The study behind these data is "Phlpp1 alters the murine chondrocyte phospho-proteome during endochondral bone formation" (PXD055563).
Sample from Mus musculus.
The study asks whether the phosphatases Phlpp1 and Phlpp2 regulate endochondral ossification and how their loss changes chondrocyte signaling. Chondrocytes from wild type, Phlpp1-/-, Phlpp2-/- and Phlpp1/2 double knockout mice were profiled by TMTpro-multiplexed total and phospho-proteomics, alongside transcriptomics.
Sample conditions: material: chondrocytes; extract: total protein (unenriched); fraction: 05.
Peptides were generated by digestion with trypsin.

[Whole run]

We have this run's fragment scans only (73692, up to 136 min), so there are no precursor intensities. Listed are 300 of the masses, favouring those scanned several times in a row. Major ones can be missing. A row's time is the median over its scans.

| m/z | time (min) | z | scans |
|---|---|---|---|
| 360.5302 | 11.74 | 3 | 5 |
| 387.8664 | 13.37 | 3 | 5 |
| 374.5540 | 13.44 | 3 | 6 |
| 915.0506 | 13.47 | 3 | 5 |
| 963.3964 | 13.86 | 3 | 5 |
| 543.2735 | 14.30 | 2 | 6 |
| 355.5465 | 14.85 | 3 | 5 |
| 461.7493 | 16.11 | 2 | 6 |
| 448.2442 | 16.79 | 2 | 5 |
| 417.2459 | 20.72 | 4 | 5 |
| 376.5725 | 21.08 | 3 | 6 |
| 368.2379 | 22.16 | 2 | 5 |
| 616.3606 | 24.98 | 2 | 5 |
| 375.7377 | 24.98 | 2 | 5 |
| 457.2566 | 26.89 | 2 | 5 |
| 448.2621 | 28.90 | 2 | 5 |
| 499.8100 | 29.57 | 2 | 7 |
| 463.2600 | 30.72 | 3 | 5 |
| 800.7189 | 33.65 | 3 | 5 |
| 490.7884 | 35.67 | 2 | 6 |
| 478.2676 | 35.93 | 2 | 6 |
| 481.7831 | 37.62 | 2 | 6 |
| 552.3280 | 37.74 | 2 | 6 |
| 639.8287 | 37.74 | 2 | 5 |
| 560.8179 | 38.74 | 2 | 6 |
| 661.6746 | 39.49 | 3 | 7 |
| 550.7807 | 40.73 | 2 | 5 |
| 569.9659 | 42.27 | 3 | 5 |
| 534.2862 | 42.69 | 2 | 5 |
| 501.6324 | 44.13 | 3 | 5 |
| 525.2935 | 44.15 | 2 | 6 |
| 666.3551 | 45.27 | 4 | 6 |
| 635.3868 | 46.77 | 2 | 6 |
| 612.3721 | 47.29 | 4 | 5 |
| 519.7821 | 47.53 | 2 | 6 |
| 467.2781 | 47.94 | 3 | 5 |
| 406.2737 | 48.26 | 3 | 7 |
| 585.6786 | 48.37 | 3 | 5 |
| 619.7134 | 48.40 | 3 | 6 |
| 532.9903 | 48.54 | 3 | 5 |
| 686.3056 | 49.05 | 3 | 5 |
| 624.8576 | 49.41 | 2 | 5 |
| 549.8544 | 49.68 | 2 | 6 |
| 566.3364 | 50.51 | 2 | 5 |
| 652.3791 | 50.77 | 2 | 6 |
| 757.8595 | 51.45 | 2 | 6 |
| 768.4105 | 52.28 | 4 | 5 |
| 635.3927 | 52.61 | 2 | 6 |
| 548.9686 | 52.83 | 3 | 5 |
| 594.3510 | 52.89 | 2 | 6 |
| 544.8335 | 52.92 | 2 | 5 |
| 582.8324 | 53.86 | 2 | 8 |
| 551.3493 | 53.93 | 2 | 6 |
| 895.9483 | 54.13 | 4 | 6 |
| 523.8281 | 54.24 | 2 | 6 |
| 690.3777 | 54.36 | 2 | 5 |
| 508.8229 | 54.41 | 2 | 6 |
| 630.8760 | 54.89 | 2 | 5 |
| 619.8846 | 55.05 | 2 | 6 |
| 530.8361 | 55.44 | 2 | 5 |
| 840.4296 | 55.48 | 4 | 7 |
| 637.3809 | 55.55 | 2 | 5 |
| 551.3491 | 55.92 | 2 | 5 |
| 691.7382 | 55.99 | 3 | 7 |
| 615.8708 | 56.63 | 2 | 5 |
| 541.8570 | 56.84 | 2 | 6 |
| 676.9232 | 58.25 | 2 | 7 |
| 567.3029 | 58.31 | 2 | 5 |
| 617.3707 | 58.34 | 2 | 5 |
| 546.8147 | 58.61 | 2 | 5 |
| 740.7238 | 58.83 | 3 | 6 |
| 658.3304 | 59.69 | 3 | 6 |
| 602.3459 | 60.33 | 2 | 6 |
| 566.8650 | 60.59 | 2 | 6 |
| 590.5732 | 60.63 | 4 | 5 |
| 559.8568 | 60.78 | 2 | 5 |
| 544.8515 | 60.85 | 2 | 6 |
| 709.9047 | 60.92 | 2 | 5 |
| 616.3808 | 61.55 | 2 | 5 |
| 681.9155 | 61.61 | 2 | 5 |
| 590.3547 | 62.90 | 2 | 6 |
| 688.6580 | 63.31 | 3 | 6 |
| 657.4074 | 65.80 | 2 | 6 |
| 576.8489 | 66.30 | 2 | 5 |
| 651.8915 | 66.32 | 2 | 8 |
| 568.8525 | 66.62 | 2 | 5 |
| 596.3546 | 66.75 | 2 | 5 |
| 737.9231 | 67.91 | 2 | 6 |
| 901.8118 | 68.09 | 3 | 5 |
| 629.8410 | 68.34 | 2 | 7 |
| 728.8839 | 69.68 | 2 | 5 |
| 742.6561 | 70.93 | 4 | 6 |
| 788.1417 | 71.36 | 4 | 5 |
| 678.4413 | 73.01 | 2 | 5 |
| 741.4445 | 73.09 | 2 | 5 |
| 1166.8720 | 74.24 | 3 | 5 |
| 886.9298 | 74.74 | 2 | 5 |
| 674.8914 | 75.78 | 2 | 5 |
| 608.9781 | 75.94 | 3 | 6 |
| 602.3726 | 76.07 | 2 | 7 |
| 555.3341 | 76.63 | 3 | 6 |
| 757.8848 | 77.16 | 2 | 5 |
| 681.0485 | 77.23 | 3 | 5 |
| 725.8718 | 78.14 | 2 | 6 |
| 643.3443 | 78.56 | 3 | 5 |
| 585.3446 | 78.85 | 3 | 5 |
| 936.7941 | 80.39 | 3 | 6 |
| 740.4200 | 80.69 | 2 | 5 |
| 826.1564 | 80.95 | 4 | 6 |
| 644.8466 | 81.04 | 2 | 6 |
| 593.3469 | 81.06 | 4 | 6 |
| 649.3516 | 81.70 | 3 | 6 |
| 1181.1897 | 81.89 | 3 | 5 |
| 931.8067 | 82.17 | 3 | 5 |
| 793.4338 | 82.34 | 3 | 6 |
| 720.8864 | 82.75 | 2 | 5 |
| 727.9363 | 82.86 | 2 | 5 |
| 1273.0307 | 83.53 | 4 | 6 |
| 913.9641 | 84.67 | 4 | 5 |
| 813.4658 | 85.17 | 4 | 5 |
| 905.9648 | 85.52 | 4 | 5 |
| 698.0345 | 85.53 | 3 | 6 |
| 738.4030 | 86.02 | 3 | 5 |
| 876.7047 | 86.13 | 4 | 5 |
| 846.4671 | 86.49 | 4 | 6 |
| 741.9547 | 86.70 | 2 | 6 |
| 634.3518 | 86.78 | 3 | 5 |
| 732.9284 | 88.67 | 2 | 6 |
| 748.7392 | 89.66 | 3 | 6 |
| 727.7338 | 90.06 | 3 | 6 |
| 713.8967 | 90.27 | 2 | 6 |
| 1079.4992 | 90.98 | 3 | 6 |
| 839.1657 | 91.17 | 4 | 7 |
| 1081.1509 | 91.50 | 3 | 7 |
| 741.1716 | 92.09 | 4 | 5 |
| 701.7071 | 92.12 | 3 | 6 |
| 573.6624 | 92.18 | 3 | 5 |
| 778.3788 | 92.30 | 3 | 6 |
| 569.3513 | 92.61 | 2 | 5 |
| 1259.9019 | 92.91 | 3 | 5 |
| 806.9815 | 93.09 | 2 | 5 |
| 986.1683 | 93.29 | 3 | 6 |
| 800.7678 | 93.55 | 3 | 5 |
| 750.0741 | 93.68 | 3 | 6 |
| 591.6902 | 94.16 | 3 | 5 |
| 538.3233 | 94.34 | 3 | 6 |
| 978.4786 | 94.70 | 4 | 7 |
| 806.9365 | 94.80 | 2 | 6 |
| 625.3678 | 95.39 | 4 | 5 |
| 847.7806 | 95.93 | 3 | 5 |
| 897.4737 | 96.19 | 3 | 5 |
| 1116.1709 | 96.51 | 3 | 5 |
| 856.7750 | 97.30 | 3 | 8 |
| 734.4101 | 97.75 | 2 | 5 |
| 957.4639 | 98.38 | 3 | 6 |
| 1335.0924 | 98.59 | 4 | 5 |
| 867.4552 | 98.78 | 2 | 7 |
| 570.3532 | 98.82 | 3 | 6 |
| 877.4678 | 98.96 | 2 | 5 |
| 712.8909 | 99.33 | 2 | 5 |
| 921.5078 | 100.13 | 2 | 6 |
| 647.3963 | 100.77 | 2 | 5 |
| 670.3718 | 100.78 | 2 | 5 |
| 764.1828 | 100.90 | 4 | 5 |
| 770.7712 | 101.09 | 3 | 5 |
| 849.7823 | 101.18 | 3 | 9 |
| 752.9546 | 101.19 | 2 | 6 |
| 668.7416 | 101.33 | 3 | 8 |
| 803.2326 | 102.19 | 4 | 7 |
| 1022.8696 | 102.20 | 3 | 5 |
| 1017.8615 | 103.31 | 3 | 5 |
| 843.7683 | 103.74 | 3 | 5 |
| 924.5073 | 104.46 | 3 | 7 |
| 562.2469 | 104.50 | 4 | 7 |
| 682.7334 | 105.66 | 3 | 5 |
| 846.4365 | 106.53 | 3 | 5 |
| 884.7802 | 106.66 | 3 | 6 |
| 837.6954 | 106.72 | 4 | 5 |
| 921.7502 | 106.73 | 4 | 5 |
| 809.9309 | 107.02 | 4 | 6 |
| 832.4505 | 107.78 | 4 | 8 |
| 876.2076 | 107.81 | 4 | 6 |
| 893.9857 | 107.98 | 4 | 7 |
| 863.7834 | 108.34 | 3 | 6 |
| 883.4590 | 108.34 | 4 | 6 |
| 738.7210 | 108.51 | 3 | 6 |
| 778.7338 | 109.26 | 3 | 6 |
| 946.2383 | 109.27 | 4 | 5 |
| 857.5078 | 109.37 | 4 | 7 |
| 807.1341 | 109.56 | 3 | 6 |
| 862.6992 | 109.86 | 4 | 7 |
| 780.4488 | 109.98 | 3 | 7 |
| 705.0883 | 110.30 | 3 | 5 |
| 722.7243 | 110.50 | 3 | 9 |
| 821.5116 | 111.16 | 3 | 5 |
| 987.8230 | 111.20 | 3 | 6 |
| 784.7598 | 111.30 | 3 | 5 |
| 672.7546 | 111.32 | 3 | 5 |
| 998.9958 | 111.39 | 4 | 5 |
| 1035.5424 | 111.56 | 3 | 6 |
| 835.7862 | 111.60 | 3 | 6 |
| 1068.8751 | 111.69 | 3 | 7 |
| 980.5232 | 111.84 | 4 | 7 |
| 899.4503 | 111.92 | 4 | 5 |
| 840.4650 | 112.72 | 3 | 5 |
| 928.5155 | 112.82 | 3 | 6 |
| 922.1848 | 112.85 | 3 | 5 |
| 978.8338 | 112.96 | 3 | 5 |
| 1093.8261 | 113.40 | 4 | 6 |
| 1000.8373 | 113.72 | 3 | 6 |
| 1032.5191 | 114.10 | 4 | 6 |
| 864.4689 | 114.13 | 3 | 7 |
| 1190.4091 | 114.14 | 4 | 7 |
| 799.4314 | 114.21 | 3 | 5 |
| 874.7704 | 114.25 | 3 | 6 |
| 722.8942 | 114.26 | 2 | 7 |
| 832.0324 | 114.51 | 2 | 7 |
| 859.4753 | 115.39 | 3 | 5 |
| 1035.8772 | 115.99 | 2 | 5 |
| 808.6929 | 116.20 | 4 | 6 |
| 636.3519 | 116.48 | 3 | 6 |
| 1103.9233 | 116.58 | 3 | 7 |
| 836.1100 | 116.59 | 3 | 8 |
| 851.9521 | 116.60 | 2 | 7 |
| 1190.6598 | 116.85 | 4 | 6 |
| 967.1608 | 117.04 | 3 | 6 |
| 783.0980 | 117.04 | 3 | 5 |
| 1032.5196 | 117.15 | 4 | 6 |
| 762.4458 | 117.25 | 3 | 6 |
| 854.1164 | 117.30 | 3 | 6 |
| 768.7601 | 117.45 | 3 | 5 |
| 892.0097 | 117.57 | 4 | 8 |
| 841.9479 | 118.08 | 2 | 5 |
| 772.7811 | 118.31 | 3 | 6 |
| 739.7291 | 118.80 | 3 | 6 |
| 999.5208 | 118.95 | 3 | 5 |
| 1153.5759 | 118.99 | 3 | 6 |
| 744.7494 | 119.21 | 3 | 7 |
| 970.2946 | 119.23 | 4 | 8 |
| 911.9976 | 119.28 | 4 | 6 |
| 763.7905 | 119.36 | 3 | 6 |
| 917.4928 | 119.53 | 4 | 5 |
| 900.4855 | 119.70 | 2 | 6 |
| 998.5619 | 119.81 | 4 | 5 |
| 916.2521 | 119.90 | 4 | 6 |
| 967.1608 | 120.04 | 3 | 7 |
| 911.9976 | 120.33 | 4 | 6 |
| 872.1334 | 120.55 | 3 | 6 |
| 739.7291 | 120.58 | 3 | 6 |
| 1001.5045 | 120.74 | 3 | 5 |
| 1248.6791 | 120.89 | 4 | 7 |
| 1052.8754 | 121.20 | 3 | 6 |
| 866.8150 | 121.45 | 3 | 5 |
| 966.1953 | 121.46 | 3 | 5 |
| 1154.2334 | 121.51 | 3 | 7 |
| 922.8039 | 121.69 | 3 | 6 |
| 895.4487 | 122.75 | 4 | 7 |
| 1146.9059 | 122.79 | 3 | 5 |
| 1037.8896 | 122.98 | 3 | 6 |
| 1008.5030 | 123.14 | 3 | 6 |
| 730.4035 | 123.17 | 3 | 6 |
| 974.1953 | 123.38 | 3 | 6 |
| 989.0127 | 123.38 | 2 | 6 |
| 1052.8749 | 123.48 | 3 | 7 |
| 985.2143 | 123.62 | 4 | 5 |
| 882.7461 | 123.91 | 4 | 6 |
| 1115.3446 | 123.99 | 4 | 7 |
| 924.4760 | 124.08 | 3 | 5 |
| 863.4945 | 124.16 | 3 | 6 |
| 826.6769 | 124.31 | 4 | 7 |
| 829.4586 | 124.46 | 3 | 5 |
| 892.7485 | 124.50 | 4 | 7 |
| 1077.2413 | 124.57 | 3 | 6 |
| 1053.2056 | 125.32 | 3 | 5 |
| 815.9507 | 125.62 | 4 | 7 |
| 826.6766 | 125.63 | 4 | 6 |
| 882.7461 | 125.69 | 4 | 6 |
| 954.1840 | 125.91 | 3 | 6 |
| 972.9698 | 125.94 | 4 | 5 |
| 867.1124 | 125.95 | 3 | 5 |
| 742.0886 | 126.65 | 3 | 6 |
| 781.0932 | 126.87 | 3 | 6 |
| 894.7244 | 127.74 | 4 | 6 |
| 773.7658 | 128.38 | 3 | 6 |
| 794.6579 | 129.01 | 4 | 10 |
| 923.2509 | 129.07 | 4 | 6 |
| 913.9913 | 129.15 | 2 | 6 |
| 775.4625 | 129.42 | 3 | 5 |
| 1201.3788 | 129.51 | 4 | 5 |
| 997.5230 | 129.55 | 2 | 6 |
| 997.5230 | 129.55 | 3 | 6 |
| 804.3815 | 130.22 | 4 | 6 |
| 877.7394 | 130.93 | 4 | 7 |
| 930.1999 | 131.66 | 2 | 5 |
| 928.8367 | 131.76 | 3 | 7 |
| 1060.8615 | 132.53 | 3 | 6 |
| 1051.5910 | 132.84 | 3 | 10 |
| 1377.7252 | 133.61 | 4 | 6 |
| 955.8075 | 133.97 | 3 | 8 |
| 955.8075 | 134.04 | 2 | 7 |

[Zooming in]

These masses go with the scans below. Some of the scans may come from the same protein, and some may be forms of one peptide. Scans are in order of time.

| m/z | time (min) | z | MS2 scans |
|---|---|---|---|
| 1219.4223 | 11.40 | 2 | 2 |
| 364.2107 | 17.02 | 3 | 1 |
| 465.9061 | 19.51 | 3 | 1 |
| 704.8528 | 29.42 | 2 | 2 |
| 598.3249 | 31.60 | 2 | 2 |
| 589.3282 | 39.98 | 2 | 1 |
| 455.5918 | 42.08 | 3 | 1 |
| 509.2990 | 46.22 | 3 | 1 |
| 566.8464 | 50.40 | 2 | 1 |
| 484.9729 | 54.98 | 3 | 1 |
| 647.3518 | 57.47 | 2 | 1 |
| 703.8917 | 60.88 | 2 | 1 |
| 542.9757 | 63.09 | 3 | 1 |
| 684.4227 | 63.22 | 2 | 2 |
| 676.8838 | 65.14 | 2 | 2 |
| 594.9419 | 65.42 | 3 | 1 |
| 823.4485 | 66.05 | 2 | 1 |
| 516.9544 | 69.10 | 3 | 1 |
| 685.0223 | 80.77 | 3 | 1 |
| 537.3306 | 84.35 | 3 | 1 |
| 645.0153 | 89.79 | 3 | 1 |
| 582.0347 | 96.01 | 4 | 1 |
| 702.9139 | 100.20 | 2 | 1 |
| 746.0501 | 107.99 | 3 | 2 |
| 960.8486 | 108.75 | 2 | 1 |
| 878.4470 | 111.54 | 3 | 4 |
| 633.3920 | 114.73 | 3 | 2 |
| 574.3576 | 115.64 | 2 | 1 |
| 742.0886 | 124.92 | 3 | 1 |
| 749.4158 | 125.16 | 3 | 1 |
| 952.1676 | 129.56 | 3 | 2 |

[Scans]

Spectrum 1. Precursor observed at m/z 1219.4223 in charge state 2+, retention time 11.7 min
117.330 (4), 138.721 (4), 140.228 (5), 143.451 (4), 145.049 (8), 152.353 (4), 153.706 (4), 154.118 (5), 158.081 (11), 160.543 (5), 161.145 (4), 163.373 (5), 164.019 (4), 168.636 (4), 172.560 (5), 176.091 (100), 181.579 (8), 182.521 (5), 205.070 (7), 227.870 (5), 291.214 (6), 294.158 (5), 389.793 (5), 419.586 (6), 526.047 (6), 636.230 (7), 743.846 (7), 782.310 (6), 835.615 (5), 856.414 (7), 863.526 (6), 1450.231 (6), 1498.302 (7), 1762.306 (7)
Marked peaks: no assignments
Leading candidate: no confident match

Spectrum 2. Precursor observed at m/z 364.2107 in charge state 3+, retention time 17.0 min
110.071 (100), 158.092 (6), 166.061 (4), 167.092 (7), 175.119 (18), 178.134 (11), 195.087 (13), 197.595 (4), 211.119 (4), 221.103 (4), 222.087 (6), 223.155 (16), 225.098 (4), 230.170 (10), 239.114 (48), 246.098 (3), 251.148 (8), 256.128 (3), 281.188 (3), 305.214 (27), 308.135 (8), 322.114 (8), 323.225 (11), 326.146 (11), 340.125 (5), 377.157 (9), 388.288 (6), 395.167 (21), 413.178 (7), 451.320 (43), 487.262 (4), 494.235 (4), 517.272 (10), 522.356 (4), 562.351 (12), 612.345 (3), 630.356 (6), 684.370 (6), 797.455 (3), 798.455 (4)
Marked peaks: Imm-H at 110.07, b2 at 239.11, y1 at 451.32, tag ion at 305.21, b4-H2O at 395.17, y2-NH3 at 562.35, b3 at 326.15, b3-H2O at 308.14, b4 at 413.18, int. HS at 225.10, b2-H2O at 221.10, a2 at 211.12, b5-H2O at 494.24
Leading candidate: THSSVQK(+304.21)
Reliability: confident
Other contenders: none
Source protein: Protein Smaug homolog 1 (Samd4a, Q8CBY1) (or a close relative)

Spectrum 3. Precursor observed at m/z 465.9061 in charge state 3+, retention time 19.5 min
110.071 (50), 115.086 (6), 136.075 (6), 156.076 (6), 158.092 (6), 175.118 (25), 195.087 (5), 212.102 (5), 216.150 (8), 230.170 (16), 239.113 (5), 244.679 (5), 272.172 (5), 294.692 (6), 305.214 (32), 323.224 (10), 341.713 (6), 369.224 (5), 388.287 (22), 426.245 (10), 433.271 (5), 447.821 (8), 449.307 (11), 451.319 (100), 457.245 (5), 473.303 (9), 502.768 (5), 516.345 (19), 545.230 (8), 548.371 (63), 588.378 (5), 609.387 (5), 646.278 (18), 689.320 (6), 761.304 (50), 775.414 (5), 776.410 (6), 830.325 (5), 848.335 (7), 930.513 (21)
Marked peaks: y1 at 451.32, y2 at 548.37, b7 at 761.30, tag ion at 305.21, b6 at 646.28, b8 at 848.34, b8-H2O at 830.33
Leading candidate: TDRGTDDSPK(+304.21)
Reliability: leaning
Other contenders: none
Source protein: Transcription elongation factor A protein-like 5 (Tceal5, Q8CCT4) (or a close relative), if the peptide is right

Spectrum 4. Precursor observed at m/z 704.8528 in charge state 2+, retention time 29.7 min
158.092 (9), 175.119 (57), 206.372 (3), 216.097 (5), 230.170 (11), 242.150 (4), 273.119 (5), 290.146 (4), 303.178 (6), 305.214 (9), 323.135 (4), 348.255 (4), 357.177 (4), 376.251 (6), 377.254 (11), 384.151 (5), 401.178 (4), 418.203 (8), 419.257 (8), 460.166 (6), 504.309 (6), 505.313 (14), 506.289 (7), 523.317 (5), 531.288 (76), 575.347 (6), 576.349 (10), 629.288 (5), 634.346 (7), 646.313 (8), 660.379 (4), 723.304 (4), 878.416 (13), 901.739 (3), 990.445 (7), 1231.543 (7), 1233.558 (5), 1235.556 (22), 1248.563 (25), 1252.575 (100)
Marked peaks: y4 at 531.29, y1 at 175.12, b5 at 878.42, tag ion at 305.21, y1-NH3 at 158.09, y5 at 646.31, b1 at 419.26, y3 at 418.20, y8 at 990.45, b2 at 506.29, b3 at 634.35, int. SQED at 460.17, int. SQ at 216.10, y2-NH3 at 273.12, y5-NH3 at 629.29, int. LQ at 242.15, y3-NH3 at 401.18, int. DLQ at 357.18, y2 at 290.15
Leading candidate: (+304.21)-NSQEDLQDR
Reliability: confident
Other contenders: none
Source protein: Transcription elongation factor A protein-like 5 (Tceal5, Q8CCT4) (or a close relative)

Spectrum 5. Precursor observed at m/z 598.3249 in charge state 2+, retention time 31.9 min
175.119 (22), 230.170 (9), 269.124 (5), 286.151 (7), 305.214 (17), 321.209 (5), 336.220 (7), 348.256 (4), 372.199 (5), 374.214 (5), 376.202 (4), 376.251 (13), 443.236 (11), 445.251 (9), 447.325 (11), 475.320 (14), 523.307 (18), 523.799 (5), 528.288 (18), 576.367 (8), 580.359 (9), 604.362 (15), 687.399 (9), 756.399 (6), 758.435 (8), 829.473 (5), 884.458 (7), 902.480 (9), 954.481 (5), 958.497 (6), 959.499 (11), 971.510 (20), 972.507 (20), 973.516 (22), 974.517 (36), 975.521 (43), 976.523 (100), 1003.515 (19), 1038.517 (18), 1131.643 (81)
Marked peaks: y1 at 175.12, b7-H2O at 1003.52, y5-CH4SO at 528.29, tag ion at 305.21, b3 at 604.36, b2 at 475.32, b1 at 376.25, a2 at 447.33, b4-CH4SO at 687.40, y4 at 445.25, a3 at 576.37, b5-CH4SO at 758.44, y2-NH3 at 286.15, y7-CH4SO at 756.40, b6-CH4SO at 829.47, y3 at 374.21, a1 at 348.26
Leading candidate: (+304.21)-AVEM(+15.99)AAQR
Reliability: confident
Other contenders: none
Source protein: Glycerol-3-phosphate phosphatase (Pgp, Q8CHP8)

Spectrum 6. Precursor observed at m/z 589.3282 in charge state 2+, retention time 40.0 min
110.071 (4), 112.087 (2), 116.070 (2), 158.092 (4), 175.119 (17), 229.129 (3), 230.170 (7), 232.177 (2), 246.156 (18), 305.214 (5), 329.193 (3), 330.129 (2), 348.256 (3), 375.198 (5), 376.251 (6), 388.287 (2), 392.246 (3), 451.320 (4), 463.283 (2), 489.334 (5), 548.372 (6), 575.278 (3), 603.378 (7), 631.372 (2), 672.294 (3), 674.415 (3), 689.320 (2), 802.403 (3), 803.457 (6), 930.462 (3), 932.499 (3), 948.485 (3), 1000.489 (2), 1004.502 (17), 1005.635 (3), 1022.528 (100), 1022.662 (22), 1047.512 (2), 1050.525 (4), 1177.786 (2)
Marked peaks: y2 at 246.16, y1 at 175.12, b3 at 603.38, b1 at 376.25, b5 at 803.46, tag ion at 305.21, y3 at 375.20, b2 at 489.33, y1-NH3 at 158.09, b4 at 674.42, y6-NH3 at 672.29, y2-NH3 at 229.13, b6 at 932.50, y7 at 802.40, a1 at 348.26, y5 at 575.28, y6 at 689.32, Imm-R-NH3 at 112.09, int. AEE at 330.13
Leading candidate: (+304.21)-ALNAEEAR
Reliability: confident
Other contenders: none
Source protein: Pre-mRNA-splicing factor SLU7 (Slu7, Q8BHJ9)

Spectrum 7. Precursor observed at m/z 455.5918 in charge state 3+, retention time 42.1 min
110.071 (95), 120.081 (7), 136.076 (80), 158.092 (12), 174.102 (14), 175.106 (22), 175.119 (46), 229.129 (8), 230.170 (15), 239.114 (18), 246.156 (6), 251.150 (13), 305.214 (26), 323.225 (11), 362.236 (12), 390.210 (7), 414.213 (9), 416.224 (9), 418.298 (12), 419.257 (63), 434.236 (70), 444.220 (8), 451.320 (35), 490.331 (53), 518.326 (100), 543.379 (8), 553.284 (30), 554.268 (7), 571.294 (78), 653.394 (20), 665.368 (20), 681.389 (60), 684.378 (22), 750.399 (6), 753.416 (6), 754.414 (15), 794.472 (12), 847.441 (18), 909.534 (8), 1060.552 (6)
Marked peaks: b3 at 518.33, Imm-H at 110.07, Imm-Y at 136.08, y5 at 571.29, y4 at 434.24, b2 at 419.26, b4 at 681.39, a3 at 490.33, y1 at 175.12, y5-H2O at 553.28, tag ion at 305.21, y6 at 684.38, a4 at 653.39, y7 at 847.44, int. HT at 239.11, int. LH at 251.15, b5 at 794.47, y1-NH3 at 158.09, b1 at 362.24, int. YLH at 414.21, y4-H2O at 416.22, y2-NH3 at 229.13, y5-NH3 at 554.27, y2 at 246.16
Leading candidate: (+304.21)-GGVYLHTSAR
Reliability: confident
Other contenders: none
Source protein: TBC1 domain family member 17 (Tbc1d17, Q8BYH7)

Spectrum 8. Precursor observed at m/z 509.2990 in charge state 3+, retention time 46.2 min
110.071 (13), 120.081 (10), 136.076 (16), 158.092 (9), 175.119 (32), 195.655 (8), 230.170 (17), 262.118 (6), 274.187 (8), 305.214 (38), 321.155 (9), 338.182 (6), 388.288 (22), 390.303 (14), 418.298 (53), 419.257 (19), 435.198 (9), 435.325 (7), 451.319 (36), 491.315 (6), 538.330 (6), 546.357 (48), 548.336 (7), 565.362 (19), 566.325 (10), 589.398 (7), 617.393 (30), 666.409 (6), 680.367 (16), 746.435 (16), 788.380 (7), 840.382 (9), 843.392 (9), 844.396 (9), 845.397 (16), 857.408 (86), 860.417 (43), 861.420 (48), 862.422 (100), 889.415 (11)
Marked peaks: b1 at 418.30, b2 at 546.36, tag ion at 305.21, y1 at 451.32, b3 at 617.39, y2 at 565.36, b4 at 746.44, a1 at 390.30, y2-NH3 at 548.34, a3 at 589.40, y3 at 666.41
Leading candidate: (+304.21)-IQAENTNK(+304.21)
Reliability: confident
Other contenders: none
Source protein: B-cell receptor-associated protein 29 (Bcap29, Q61334)

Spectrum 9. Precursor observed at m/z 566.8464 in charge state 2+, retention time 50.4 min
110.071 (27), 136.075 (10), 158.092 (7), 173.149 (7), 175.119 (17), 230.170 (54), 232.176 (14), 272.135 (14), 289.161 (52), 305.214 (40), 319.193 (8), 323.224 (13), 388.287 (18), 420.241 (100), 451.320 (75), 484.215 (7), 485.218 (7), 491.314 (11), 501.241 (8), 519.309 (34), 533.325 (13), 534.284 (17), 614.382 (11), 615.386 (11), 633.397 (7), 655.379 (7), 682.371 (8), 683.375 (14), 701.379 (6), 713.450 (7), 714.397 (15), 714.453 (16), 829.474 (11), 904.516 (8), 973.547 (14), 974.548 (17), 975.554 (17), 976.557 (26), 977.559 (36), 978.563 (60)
Marked peaks: no assignments
Leading candidate: unknown

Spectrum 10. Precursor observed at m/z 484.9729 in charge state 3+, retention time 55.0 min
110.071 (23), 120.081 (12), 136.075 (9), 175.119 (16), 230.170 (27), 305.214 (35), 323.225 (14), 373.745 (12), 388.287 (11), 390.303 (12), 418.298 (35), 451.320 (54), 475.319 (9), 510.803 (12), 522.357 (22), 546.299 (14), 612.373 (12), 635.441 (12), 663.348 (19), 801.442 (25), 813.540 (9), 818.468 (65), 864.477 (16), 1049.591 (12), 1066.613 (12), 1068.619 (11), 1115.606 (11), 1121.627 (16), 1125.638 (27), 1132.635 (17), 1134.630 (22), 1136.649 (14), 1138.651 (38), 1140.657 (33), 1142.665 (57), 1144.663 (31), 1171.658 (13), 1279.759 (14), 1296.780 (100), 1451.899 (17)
Marked peaks: b4 at 818.47, y1 at 451.32, tag ion at 305.21, b1 at 418.30, b4-NH3 at 801.44, y2 at 522.36, a1 at 390.30, y3 at 635.44
Leading candidate: (+304.21)-IREDIAK(+304.21)
Reliability: fairly confident
Other contenders: (+304.21)-LREDLAK(+304.21) - doubtful
Source protein: Pre-mRNA-splicing factor SLU7 (Slu7, Q8BHJ9)

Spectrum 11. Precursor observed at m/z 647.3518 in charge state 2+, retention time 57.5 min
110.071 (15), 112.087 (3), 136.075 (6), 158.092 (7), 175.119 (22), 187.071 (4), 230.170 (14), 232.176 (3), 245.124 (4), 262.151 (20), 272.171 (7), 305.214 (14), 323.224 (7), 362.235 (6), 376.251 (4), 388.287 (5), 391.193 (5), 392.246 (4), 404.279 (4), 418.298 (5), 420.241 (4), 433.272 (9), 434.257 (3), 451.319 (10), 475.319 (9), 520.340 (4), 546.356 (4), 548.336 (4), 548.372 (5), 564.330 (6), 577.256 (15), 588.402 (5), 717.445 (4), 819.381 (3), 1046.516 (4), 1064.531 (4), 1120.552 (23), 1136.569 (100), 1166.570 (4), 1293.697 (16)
Marked peaks: y1 at 175.12, y2 at 262.15, precursor at 1293.70, y5 at 577.26, tag ion at 305.21, b2 at 475.32, y1-NH3 at 158.09, y3 at 391.19, y2-NH3 at 245.12, b4 at 717.45, b1 at 376.25, Imm-R-NH3 at 112.09, y7 at 819.38
Leading candidate: (+304.21)-AVELDAESR
Reliability: confident
Other contenders: none
Source protein: MIT domain-containing protein 1 (Mitd1, Q8VDV8)

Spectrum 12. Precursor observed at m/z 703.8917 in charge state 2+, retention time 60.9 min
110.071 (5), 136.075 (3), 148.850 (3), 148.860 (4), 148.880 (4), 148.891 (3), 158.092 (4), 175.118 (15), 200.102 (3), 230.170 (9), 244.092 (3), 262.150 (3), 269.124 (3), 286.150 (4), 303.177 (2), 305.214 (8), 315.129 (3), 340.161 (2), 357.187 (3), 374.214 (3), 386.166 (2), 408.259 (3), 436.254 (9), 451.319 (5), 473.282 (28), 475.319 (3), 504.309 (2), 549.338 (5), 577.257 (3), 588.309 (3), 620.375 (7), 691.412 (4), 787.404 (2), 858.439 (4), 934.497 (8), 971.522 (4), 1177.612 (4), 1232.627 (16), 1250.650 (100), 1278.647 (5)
Marked peaks: y4 at 473.28, y1 at 175.12, b1 at 436.25, tag ion at 305.21, b6 at 934.50, b3 at 620.38, b2 at 549.34, y1-NH3 at 158.09, y2-NH3 at 286.15, y8 at 858.44, b4 at 691.41, y9 at 971.52, y3 at 374.21, int. AQD at 315.13, y5 at 588.31, y3-NH3 at 357.19, a1 at 408.26, int. AAQD at 386.17, y7 at 787.40, y2 at 303.18
Leading candidate: (+304.21)-MLAAQDVAQR
Reliability: confident
Other contenders: none
Source protein: Small ribosomal subunit protein uS11 (Rps14, P62264)

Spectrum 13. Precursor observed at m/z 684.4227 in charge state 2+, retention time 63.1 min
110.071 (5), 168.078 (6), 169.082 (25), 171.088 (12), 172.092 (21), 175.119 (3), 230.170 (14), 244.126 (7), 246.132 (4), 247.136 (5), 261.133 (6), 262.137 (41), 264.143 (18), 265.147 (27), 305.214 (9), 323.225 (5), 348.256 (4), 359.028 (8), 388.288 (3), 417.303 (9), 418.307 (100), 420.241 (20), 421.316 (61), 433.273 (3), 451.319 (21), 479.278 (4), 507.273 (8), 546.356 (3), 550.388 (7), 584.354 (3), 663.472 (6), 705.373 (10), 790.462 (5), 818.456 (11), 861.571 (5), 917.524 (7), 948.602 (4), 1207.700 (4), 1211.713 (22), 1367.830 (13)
Marked peaks: y1 at 451.32, b1 at 420.24, precursor at 1367.83, b5 at 818.46, b4 at 705.37, tag ion at 305.21, b2 at 507.27, y2 at 550.39, b6 at 917.52, y3 at 663.47, a5 at 790.46, y5 at 861.57, a2 at 479.28, y6 at 948.60
Leading candidate: (+304.21)-DSPTLVK(+304.21)
Reliability: confident
Other contenders: none
Source protein: Anaphase-promoting complex subunit 1 (Anapc1, P53995)

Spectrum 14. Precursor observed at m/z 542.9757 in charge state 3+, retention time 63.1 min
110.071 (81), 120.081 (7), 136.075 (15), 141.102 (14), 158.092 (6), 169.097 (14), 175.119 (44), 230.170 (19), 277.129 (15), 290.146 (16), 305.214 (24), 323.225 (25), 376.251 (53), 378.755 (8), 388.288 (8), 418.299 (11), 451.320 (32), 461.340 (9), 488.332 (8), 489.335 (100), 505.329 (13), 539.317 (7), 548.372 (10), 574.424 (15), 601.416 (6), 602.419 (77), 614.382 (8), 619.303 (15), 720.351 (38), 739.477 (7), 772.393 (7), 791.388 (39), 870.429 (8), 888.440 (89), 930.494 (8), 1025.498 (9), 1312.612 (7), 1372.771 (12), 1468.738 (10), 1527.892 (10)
Marked peaks: b2 at 489.34, y8 at 888.44, Imm-H at 110.07, b3 at 602.42, b1 at 376.25, y1 at 175.12, y7 at 791.39, y6 at 720.35, tag ion at 305.21, y2 at 290.15, a3 at 574.42, y5 at 619.30, int. PA at 169.10, int. PA-CO at 141.10, a2 at 461.34, y9 at 1025.50, y8-H2O at 870.43, b4 at 739.48, b8-H2O²⁺ at 539.32, y1-NH3 at 158.09
Leading candidate: (+304.21)-ALIHPATSLEDR
Reliability: confident
Other contenders: none
Source protein: Protein Smaug homolog 1 (Samd4a, Q8CBY1)

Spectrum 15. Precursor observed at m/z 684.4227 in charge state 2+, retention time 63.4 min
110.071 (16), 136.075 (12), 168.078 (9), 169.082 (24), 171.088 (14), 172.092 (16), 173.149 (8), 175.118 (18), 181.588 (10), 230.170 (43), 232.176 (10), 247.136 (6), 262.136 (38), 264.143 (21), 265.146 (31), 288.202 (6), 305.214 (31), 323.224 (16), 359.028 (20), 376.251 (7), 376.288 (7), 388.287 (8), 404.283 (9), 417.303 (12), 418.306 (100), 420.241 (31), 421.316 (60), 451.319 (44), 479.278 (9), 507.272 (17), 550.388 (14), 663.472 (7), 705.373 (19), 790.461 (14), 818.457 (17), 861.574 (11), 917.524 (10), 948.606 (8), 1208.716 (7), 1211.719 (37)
Same precursor as scan 13 and at about the same time. Shared peaks include that scan's b4, b5, b6, y1, y2, y3, y5 and y6.
Marked peaks: y1 at 451.32, tag ion at 305.21, b1 at 420.24, b4 at 705.37, b5 at 818.46, b2 at 507.27, y2 at 550.39, a5 at 790.46, y5 at 861.57, b6 at 917.52, a2 at 479.28, y6 at 948.61, y3 at 663.47
Leading candidate: (+304.21)-DSPTLVK(+304.21)
Reliability: confident
Other contenders: none
Source protein: Anaphase-promoting complex subunit 1 (Anapc1, P53995)

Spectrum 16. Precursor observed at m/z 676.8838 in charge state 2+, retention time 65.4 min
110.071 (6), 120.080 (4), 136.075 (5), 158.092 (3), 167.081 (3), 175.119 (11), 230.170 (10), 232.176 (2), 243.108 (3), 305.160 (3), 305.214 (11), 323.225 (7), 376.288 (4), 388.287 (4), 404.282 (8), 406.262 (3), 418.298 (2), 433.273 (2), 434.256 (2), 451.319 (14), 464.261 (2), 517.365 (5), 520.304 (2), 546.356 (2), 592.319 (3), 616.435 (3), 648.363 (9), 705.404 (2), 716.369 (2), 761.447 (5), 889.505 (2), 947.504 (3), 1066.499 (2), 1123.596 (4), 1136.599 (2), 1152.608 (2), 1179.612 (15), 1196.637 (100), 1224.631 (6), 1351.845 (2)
Marked peaks: tag ion at 305.21, y1 at 175.12, b3 at 648.36, b4 at 761.45, Imm-F at 120.08, y1-NH3 at 158.09, b1 at 406.26, y8 at 947.50, y5 at 592.32, y2-NH3 at 305.16, b5 at 889.51, b2 at 520.30, y6 at 705.40, y4 at 464.26
Leading candidate: (+304.21)-TNQIQAAFR
Reliability: confident
Other contenders: none
Source protein: Small ribosomal subunit protein uS2 (Rpsa, P14206)

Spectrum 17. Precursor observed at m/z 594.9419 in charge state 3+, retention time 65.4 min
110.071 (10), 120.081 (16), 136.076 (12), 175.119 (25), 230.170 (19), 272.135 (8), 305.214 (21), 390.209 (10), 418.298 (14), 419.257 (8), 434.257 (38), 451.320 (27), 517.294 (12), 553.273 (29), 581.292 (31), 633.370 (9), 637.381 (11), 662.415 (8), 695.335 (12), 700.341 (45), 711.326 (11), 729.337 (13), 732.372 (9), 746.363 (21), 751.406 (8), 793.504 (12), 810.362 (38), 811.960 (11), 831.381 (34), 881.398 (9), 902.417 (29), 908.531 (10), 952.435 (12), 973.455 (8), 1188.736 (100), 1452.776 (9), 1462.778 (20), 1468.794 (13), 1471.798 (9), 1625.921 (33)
Marked peaks: y5 at 700.34, b4 at 810.36, b1 at 434.26, y6 at 831.38, b2 at 581.29, y7 at 902.42, y4 at 553.27, y1 at 175.12, b4-CH4SO at 746.36, tag ion at 305.21, Imm-F at 120.08, Imm-Y at 136.08, b6 at 952.44, b2-CH4SO at 517.29, b3 at 695.34, y3 at 390.21, b5 at 881.40, y8 at 973.46, y2-NH3 at 272.14
Leading candidate: (+304.21)-EM(+15.99)NDAAMFYTNR
Reliability: confident
Other contenders: none
Source protein: Adenylyl cyclase-associated protein 1 (Cap1, P40124)

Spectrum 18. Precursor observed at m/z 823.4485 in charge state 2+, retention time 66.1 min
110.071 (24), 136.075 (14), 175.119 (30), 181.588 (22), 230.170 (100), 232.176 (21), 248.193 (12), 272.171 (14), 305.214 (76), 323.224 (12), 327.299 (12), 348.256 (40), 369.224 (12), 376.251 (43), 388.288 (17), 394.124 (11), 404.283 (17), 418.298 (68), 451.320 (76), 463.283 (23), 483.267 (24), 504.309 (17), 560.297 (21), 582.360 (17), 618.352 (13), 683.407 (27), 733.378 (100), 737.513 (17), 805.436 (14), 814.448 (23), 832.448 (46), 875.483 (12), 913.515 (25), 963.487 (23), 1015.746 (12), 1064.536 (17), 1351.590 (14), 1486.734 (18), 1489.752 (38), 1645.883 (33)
Marked peaks: b4 at 733.38, y1 at 451.32, tag ion at 305.21, b5 at 832.45, b1 at 376.25, a1 at 348.26, precursor at 1645.88, y3 at 683.41, y5 at 913.52, b6 at 963.49, y4 at 814.45, b2 at 504.31, y2 at 582.36, b7 at 1064.54, b3 at 618.35
Leading candidate: (+304.21)-AQNDVMTMK(+304.21)
Reliability: confident
Other contenders: none
Source protein: B-cell receptor-associated protein 29 (Bcap29, Q61334)

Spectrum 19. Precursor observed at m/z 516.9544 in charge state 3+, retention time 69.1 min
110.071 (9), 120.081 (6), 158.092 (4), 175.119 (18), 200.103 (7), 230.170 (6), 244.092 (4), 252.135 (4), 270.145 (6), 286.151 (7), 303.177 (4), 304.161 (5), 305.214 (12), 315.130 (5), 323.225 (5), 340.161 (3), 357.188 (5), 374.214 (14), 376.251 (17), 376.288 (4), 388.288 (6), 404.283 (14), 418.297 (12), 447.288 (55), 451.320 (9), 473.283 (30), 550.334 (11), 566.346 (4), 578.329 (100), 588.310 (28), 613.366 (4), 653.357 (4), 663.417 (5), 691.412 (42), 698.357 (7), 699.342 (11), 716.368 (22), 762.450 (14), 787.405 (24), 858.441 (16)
Compared with scan 12, the neutral mass is about 142.07 Da heavier. Recurring here: scan 12's y1, y2, y3, y4, y5, y7 and y8. Shifted by that mass: scan 12's b1 to 578.33 (b3 here), b2 to 691.41 (b4 here), b3 to 762.45 (b5 here).
Marked peaks: b3 at 578.33, b2 at 447.29, b4 at 691.41, y4 at 473.28, y5 at 588.31, y7 at 787.41, y6 at 716.37, y1 at 175.12, b1 at 376.25, y8 at 858.44, b5 at 762.45, y3 at 374.21, tag ion at 305.21, y6-NH3 at 699.34, a3 at 550.33, y6-H2O at 698.36, int. AQ at 200.10, y2-NH3 at 286.15, a4 at 663.42, int. AQD at 315.13, y3-NH3 at 357.19, y2 at 303.18, int. QD at 244.09, y1-NH3 at 158.09
Leading candidate: (+304.21)-AAMLAAQDVAQR
Reliability: confident
Other contenders: none
Source protein: Small ribosomal subunit protein uS11 (Rps14, P62264)

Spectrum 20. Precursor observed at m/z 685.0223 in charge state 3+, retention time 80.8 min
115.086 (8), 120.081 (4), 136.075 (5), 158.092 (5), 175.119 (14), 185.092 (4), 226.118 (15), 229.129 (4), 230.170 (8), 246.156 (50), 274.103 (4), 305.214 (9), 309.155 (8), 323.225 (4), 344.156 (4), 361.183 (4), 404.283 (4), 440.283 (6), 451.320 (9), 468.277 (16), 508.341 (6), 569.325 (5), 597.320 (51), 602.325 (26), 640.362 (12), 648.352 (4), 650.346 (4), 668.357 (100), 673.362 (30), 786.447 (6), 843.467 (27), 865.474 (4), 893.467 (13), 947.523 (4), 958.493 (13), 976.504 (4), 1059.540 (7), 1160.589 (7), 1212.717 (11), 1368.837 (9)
Marked peaks: b3 at 668.36, b2 at 597.32, y2 at 246.16, y7 at 673.36, y9 at 843.47, y6 at 602.33, b1 at 468.28, int. PQ at 226.12, y1 at 175.12, b5 at 893.47, y10 at 958.49, a3 at 640.36, tag ion at 305.21, y11 at 1059.54, y12 at 1160.59, a1 at 440.28, y8 at 786.45, y1-NH3 at 158.09, a2 at 569.33, Imm-Y at 136.08, b3-H2O at 650.35, y3 at 361.18, y2-NH3 at 229.13, b6-H2O at 976.50, a5 at 865.47, y3-NH3 at 344.16, int. TDG at 274.10
Leading candidate: (+304.21)-YEAPQTTDGLAGALDAR
Reliability: confident
Other contenders: none
Source protein: Target of Myb1 membrane trafficking protein (Tom1, O88746)

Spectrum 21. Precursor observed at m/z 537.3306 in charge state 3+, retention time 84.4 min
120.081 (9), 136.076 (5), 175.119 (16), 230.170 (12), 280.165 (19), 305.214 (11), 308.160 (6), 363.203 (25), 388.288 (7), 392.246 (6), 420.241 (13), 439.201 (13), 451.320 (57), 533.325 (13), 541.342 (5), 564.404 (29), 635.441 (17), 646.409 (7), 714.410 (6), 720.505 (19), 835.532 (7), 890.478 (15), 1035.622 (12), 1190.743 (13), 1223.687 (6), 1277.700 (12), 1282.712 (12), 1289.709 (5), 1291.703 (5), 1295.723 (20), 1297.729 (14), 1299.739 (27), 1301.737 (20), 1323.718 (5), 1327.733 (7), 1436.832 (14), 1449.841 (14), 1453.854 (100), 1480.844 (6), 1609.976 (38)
Marked peaks: y1 at 451.32, precursor at 1609.98, b2 at 533.33, b1 at 420.24, y7 at 1190.74, tag ion at 305.21, y4 at 835.53, b3 at 646.41, a1 at 392.25
Leading candidate: (+304.21)-DLIEEVRK(+304.21)
Reliability: leaning
Other contenders: none
Source protein: Cyclic AMP-dependent transcription factor ATF-4 (Atf4, Q06507), if the peptide is right

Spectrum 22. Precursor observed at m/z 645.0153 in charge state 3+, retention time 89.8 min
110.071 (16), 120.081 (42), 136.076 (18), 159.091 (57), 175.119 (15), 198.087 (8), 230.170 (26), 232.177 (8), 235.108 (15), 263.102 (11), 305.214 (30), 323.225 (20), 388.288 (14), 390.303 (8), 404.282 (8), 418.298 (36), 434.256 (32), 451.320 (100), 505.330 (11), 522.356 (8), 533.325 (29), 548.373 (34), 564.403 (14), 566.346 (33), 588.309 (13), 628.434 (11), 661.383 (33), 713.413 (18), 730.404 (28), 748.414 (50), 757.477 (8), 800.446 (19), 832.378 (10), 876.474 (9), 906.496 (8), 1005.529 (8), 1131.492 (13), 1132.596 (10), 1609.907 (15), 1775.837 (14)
Marked peaks: y1 at 451.32, Imm-W at 159.09, b4 at 748.41, Imm-F at 120.08, y2 at 566.35, b3 at 661.38, b1 at 434.26, tag ion at 305.21, b2 at 533.33, b4-H2O at 730.40, y4 at 800.45, y3 at 713.41, int. SF at 235.11, a2 at 505.33, int. FD at 263.10, b6 at 1005.53
Leading candidate: (+304.21)-EVQSWAQSFDK(+304.21)
Reliability: confident
Other contenders: none
Source protein: Regulator of G-protein signaling 19 (Rgs19, Q9CX84)

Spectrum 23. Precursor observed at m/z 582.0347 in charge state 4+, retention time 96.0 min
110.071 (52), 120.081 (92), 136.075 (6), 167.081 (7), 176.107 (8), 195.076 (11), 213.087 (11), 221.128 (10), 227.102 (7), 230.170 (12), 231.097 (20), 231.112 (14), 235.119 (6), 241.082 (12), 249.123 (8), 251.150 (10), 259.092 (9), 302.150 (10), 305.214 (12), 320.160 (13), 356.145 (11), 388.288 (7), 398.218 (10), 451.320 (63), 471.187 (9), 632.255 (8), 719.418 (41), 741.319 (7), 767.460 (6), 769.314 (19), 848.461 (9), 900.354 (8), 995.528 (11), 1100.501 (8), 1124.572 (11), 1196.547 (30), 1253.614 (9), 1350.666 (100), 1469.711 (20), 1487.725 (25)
Marked peaks: y8 at 1350.67, Imm-F at 120.08, y1 at 451.32, Imm-H at 110.07, y3 at 719.42, y9 at 1487.73, a2 at 231.10, y9-H2O at 1469.71, int. PEEFEH at 769.31, int. FT-H2O at 231.11, int. FTA at 320.16, b2-H2O at 241.08, tag ion at 305.21, int. PEE at 356.15, y6 at 1124.57, y5 at 995.53, int. FLH at 398.22, int. FTA-H2O at 302.15, int. LH at 251.15, int. FT-CO at 221.13, y7 at 1253.61, b2 at 259.09, y4 at 848.46, int. FT at 249.12, int. PEEFE at 632.26, int. PE at 227.10, int. HP at 235.12
Leading candidate: EEFTAFLHPEEFEHMK(+304.21)
Reliability: confident
Other contenders: none
Source protein: Reticulocalbin-1 (Rcn1, Q05186)

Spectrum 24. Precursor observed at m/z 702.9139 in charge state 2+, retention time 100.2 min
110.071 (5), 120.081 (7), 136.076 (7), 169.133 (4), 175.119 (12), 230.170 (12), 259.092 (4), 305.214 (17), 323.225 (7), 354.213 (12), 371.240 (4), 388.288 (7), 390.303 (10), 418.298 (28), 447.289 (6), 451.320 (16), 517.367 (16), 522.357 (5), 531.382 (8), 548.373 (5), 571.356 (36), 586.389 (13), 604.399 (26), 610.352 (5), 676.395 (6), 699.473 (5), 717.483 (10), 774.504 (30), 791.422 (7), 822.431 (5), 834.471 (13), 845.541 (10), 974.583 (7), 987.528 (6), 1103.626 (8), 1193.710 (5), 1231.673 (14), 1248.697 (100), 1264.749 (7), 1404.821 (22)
Marked peaks: y5 at 571.36, b1 at 418.30, precursor at 1404.82, tag ion at 305.21, b5 at 834.47, y1 at 175.12, y3-NH3 at 354.21, a1 at 390.30, b2 at 531.38, y9 at 987.53, y3 at 371.24
Leading candidate: (+304.21)-LLMGDLSPVR
Reliability: confident
Other contenders: none
Source protein: ATP-binding cassette sub-family F member 3 (Abcf3, Q8K268)

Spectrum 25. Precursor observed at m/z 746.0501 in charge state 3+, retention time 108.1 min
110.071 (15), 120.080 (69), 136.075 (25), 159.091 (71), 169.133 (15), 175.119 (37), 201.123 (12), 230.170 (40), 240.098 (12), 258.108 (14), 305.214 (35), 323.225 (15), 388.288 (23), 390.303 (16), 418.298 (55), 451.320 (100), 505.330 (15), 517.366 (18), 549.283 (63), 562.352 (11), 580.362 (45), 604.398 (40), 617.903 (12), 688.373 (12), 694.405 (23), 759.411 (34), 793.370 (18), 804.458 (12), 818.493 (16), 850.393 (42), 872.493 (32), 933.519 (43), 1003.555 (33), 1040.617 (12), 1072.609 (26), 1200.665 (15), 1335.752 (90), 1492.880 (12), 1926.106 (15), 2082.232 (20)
Marked peaks: Imm-W at 159.09, b2 at 549.28, b5 at 850.39, y1 at 175.12, tag ion at 305.21, y7 at 759.41, y8 at 872.49, y10 at 1072.61, b4 at 793.37, y11 at 1200.67, y6 at 688.37
Leading candidate: (+304.21)-EDPM(+15.99)GWQSLLAQTVANR
Reliability: confident
Other contenders: none
Source protein: Anaphase-promoting complex subunit 1 (Anapc1, P53995)

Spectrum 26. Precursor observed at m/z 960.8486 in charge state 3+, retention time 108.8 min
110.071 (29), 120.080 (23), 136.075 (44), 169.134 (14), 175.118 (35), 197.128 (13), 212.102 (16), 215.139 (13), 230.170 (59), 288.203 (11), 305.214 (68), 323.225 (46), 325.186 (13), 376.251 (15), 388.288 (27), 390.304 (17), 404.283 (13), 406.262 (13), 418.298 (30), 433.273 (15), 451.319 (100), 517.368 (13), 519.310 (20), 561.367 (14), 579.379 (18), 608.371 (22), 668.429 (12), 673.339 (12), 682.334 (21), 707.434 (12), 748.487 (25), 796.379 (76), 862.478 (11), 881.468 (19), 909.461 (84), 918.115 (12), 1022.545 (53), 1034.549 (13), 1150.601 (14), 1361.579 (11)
Marked peaks: y1 at 451.32, b6 at 909.46, b5 at 796.38, tag ion at 305.21, b7 at 1022.55, Imm-Y at 136.08, Imm-F at 120.08, b3 at 682.33, a6 at 881.47, y2 at 579.38, b8 at 1150.60, y2-H2O at 561.37, int. TL at 215.14, int. TL-H2O at 197.13, y3 at 707.43
Leading candidate: (+304.21)-FDDGGLLQTETTLGLGSYQQK(+304.21) picked at isotope +1
Reliability: fairly confident
Other contenders: none
Source protein: Transmembrane protein 131 (Tmem131, O70472)

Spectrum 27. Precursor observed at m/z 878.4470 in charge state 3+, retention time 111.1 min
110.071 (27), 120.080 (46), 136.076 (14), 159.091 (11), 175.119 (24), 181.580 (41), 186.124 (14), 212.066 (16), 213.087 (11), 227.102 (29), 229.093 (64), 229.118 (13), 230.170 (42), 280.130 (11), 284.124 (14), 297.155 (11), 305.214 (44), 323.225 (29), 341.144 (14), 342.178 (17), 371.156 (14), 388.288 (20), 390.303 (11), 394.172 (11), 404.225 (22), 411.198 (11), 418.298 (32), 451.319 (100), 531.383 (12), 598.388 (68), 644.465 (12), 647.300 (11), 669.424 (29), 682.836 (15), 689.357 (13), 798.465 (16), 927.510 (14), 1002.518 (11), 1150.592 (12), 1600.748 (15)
Marked peaks: y1 at 451.32, y2 at 598.39, b2 at 229.09, Imm-F at 120.08, tag ion at 305.21, y3 at 669.42, b3 at 342.18, y4 at 798.47, b2-NH3 at 212.07, y5 at 927.51, int. LD at 229.12, b6 at 689.36, b4-H2O at 411.20
Leading candidate: NNLSFIETSALDSTNVEEAFK(+304.21)
Reliability: fairly confident
Other contenders: none
Source protein: Ras-related protein Rab-11B (Rab11b, P46638)

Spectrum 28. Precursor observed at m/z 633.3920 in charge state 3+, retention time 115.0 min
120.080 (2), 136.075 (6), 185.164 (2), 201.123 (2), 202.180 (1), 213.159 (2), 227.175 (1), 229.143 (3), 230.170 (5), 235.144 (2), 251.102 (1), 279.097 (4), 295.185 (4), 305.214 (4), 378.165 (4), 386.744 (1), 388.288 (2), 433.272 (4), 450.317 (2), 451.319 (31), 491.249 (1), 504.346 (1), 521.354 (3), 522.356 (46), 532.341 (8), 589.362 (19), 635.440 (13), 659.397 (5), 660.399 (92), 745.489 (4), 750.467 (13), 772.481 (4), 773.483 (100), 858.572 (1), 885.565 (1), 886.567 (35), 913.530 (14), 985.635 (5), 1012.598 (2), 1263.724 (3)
Marked peaks: b6 at 773.48, b5 at 660.40, y2 at 522.36, b7 at 886.57, y1 at 451.32, b4 at 589.36, y5 at 913.53, y4 at 750.47, y3 at 635.44, b3 at 532.34, Imm-Y at 136.08, b8 at 985.64, b2 at 433.27, int. VYD at 378.17, a6 at 745.49, int. YD at 279.10, tag ion at 305.21, b10 at 1263.72, int. LV-CO at 185.16, y6 at 1012.60, int. LV at 213.16, a3 at 504.35, int. YD-CO at 251.10, int. LL at 227.18, a7 at 858.57, int. LVYD at 491.25
Leading candidate: (+304.21)-GAVGALLVYDIAK(+304.21)
Reliability: confident
Other contenders: none
Source protein: Ras-related protein Rab-11B (Rab11b, P46638) (or a close relative)

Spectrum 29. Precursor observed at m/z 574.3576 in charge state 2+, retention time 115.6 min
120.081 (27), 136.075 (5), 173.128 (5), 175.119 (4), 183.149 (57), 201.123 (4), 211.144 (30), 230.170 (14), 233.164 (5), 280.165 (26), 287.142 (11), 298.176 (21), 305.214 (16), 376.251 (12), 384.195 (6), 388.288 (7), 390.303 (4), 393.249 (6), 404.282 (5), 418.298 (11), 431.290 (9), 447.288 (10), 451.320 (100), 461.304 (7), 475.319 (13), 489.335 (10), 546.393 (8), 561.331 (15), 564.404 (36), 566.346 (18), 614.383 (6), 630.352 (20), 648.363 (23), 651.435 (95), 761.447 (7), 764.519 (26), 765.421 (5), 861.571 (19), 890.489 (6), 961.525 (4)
Marked peaks: y1 at 451.32, y3 at 651.44, int. LP-CO at 183.15, y2 at 564.40, int. LP at 211.14, y4 at 764.52, int. PLS-H2O at 280.17, int. PLS at 298.18, y5 at 861.57, tag ion at 305.21, b2 at 287.14, y5²⁺ at 431.29, y2-H2O at 546.39, b3 at 384.20, int. LS-CO at 173.13, int. LS at 201.12
Leading candidate: (+42.01)-MLPLSIK(+304.21)
Reliability: confident
Other contenders: none
Source protein: Zinc transporter 7 (Slc30a7, Q9JKN1)

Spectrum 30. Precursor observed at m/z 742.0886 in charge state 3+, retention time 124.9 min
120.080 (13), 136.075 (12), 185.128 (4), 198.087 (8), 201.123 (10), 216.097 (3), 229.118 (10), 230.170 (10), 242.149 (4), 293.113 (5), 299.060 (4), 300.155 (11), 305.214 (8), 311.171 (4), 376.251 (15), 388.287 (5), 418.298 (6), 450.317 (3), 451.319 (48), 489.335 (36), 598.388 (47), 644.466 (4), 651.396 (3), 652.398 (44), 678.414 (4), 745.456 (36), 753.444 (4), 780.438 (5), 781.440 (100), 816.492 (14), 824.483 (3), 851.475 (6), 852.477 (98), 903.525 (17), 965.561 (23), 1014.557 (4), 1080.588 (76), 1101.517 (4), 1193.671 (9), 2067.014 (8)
Marked peaks: b4 at 781.44, b5 at 852.48, b7 at 1080.59, y1 at 451.32, y2 at 598.39, b3 at 652.40, y3 at 745.46, b2 at 489.34, b6 at 965.56, y5 at 903.53, b1 at 376.25, y4 at 816.49, Imm-F at 120.08, Imm-Y at 136.08, int. ALD at 300.16, int. LD-CO at 201.12, int. LD at 229.12, b8 at 1193.67, tag ion at 305.21, int. QS-H2O at 198.09, int. YE at 293.11, int. LQ at 242.15, a4 at 753.44, int. AL at 185.13, y6-NH3 at 1014.56, a5 at 824.48, int. QS at 216.10
Leading candidate: (+304.21)-ALYEALDLQSAFFK(+304.21)
Reliability: confident
Other contenders: none
Source protein: Farnesyl pyrophosphate synthase (Fdps, Q920E5)

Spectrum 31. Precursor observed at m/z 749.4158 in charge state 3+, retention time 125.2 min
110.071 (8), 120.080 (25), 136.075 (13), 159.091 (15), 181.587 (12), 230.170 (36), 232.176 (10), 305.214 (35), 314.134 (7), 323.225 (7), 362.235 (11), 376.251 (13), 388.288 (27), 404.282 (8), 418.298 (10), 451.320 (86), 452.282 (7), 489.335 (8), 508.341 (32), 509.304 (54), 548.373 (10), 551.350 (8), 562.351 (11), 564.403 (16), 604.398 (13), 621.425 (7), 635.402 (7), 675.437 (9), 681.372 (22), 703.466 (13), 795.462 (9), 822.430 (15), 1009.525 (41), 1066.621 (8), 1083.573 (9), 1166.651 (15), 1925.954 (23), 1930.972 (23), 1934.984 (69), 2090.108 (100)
Marked peaks: no assignments
Leading candidate: no reliable match

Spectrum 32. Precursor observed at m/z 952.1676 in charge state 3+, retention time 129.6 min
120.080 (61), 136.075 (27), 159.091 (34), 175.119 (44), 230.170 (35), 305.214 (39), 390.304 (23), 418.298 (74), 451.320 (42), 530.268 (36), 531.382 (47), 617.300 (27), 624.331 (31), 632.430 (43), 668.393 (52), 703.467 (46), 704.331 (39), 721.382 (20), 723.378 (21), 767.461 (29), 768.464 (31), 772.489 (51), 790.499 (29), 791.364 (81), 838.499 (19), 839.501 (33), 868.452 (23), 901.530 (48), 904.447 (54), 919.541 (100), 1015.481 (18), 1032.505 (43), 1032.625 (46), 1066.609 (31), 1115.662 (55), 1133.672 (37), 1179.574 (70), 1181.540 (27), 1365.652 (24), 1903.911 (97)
Marked peaks: b6 at 919.54, y8 at 791.36, b1 at 418.30, y11 at 1179.57, Imm-F at 120.08, b8-H2O at 1115.66, y9 at 904.45, b5-H2O at 772.49, b6-H2O at 901.53, b2 at 531.38, b7 at 1032.63, b4 at 703.47, y1 at 175.12, y10 at 1032.51, b3 at 632.43, y7 at 704.33, tag ion at 305.21, b8 at 1133.67, y5 at 530.27, Imm-W at 159.09, b5 at 790.50, y6 at 617.30, y12 at 1365.65, a1 at 390.30, y10-NH3 at 1015.48
Leading candidate: (+304.21)-LLTASELTLDQWFQLSSSGPNSR
Reliability: confident
Other contenders: none
Source protein: Extended synaptotagmin-1 (Esyt1, Q3U7R1)

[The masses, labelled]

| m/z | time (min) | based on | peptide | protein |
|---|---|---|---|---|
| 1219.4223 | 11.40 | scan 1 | unknown | - |
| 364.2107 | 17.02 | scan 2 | THSSVQK(+304.21) | Samd4a (or a close relative) |
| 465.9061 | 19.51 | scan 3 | TDRGTDDSPK(+304.21) (uncertain) | Tceal5 (or a close relative), if the peptide is right |
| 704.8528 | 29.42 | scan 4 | (+304.21)-NSQEDLQDR | Tceal5 (or a close relative) |
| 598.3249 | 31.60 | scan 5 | (+304.21)-AVEM(+15.99)AAQR | Pgp |
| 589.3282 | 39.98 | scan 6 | (+304.21)-ALNAEEAR | Slu7 |
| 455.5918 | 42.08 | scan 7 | (+304.21)-GGVYLHTSAR | Tbc1d17 |
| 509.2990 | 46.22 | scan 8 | (+304.21)-IQAENTNK(+304.21) | Bcap29 |
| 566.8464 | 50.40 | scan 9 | unknown | - |
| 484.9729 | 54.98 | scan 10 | (+304.21)-IREDIAK(+304.21) | Slu7 |
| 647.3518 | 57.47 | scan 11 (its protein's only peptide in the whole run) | (+304.21)-AVELDAESR | Mitd1 (rests on one peptide) |
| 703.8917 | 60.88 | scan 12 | (+304.21)-MLAAQDVAQR | Rps14 |
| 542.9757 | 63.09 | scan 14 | (+304.21)-ALIHPATSLEDR | Samd4a |
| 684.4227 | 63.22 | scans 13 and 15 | (+304.21)-DSPTLVK(+304.21) | Anapc1 |
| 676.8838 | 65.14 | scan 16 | (+304.21)-TNQIQAAFR | Rpsa |
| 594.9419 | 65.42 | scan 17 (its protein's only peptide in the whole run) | (+304.21)-EM(+15.99)NDAAMFYTNR | Cap1 (rests on one peptide) |
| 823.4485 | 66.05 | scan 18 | (+304.21)-AQNDVMTMK(+304.21) | Bcap29 |
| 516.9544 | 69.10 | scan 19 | (+304.21)-AAMLAAQDVAQR | Rps14 |
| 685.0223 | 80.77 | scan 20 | (+304.21)-YEAPQTTDGLAGALDAR | Tom1 |
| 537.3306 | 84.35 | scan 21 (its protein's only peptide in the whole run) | (+304.21)-DLIEEVRK(+304.21) (uncertain) | Atf4, if the peptide is right (rests on one peptide) |
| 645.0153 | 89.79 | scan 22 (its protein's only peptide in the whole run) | (+304.21)-EVQSWAQSFDK(+304.21) | Rgs19 (rests on one peptide) |
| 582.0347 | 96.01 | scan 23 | EEFTAFLHPEEFEHMK(+304.21) | Rcn1 |
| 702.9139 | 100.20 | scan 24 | (+304.21)-LLMGDLSPVR | Abcf3 |
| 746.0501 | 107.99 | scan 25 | (+304.21)-EDPM(+15.99)GWQSLLAQTVANR | Anapc1 |
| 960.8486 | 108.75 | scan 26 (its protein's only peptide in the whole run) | (+304.21)-FDDGGLLQTETTLGLGSYQQK(+304.21) picked at isotope +1 | Tmem131 (rests on one peptide) |
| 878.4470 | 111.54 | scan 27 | NNLSFIETSALDSTNVEEAFK(+304.21) | Rab11b |
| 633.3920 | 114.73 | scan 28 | (+304.21)-GAVGALLVYDIAK(+304.21) | Rab11b (or a close relative) |
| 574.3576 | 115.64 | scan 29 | (+42.01)-MLPLSIK(+304.21) | Slc30a7 |
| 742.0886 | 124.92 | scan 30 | (+304.21)-ALYEALDLQSAFFK(+304.21) | Fdps |
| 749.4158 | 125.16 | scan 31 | unknown | - |
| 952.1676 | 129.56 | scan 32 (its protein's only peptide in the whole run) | (+304.21)-LLTASELTLDQWFQLSSSGPNSR | Esyt1 (rests on one peptide) |

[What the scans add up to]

- Scans 2 and 14: 2 peptides of Protein Smaug homolog 1 (Samd4a, Q8CBY1). These scans cover residues 129-140 and 649-655 of its 711 residues. 1 of the peptides could also come from a close relative.
- Scans 6 and 10: 2 peptides of Pre-mRNA-splicing factor SLU7 (Slu7, Q8BHJ9). These scans cover residues 267-273 and 527-534 of its 585 residues.
- Scans 8 and 18: 2 peptides of B-cell receptor-associated protein 29 (Bcap29, Q61334). These scans cover residues 139-146 and 200-208 of its 240 residues.
- Scans 12 and 19: 2 peptides of Small ribosomal subunit protein uS11 (Rps14, P62264). These scans cover residues 73-84 of its 151 residues.
- Scans 13, 15 and 25: 2 peptides of Anaphase-promoting complex subunit 1 (Anapc1, P53995). These scans cover residues 809-815 and 1710-1726 of its 1944 residues.
- Scans 27 and 28: 2 peptides of Ras-related protein Rab-11B (Rab11b, P46638). These scans cover residues 83-95 and 146-166 of its 218 residues. 1 of the peptides could also come from a close relative.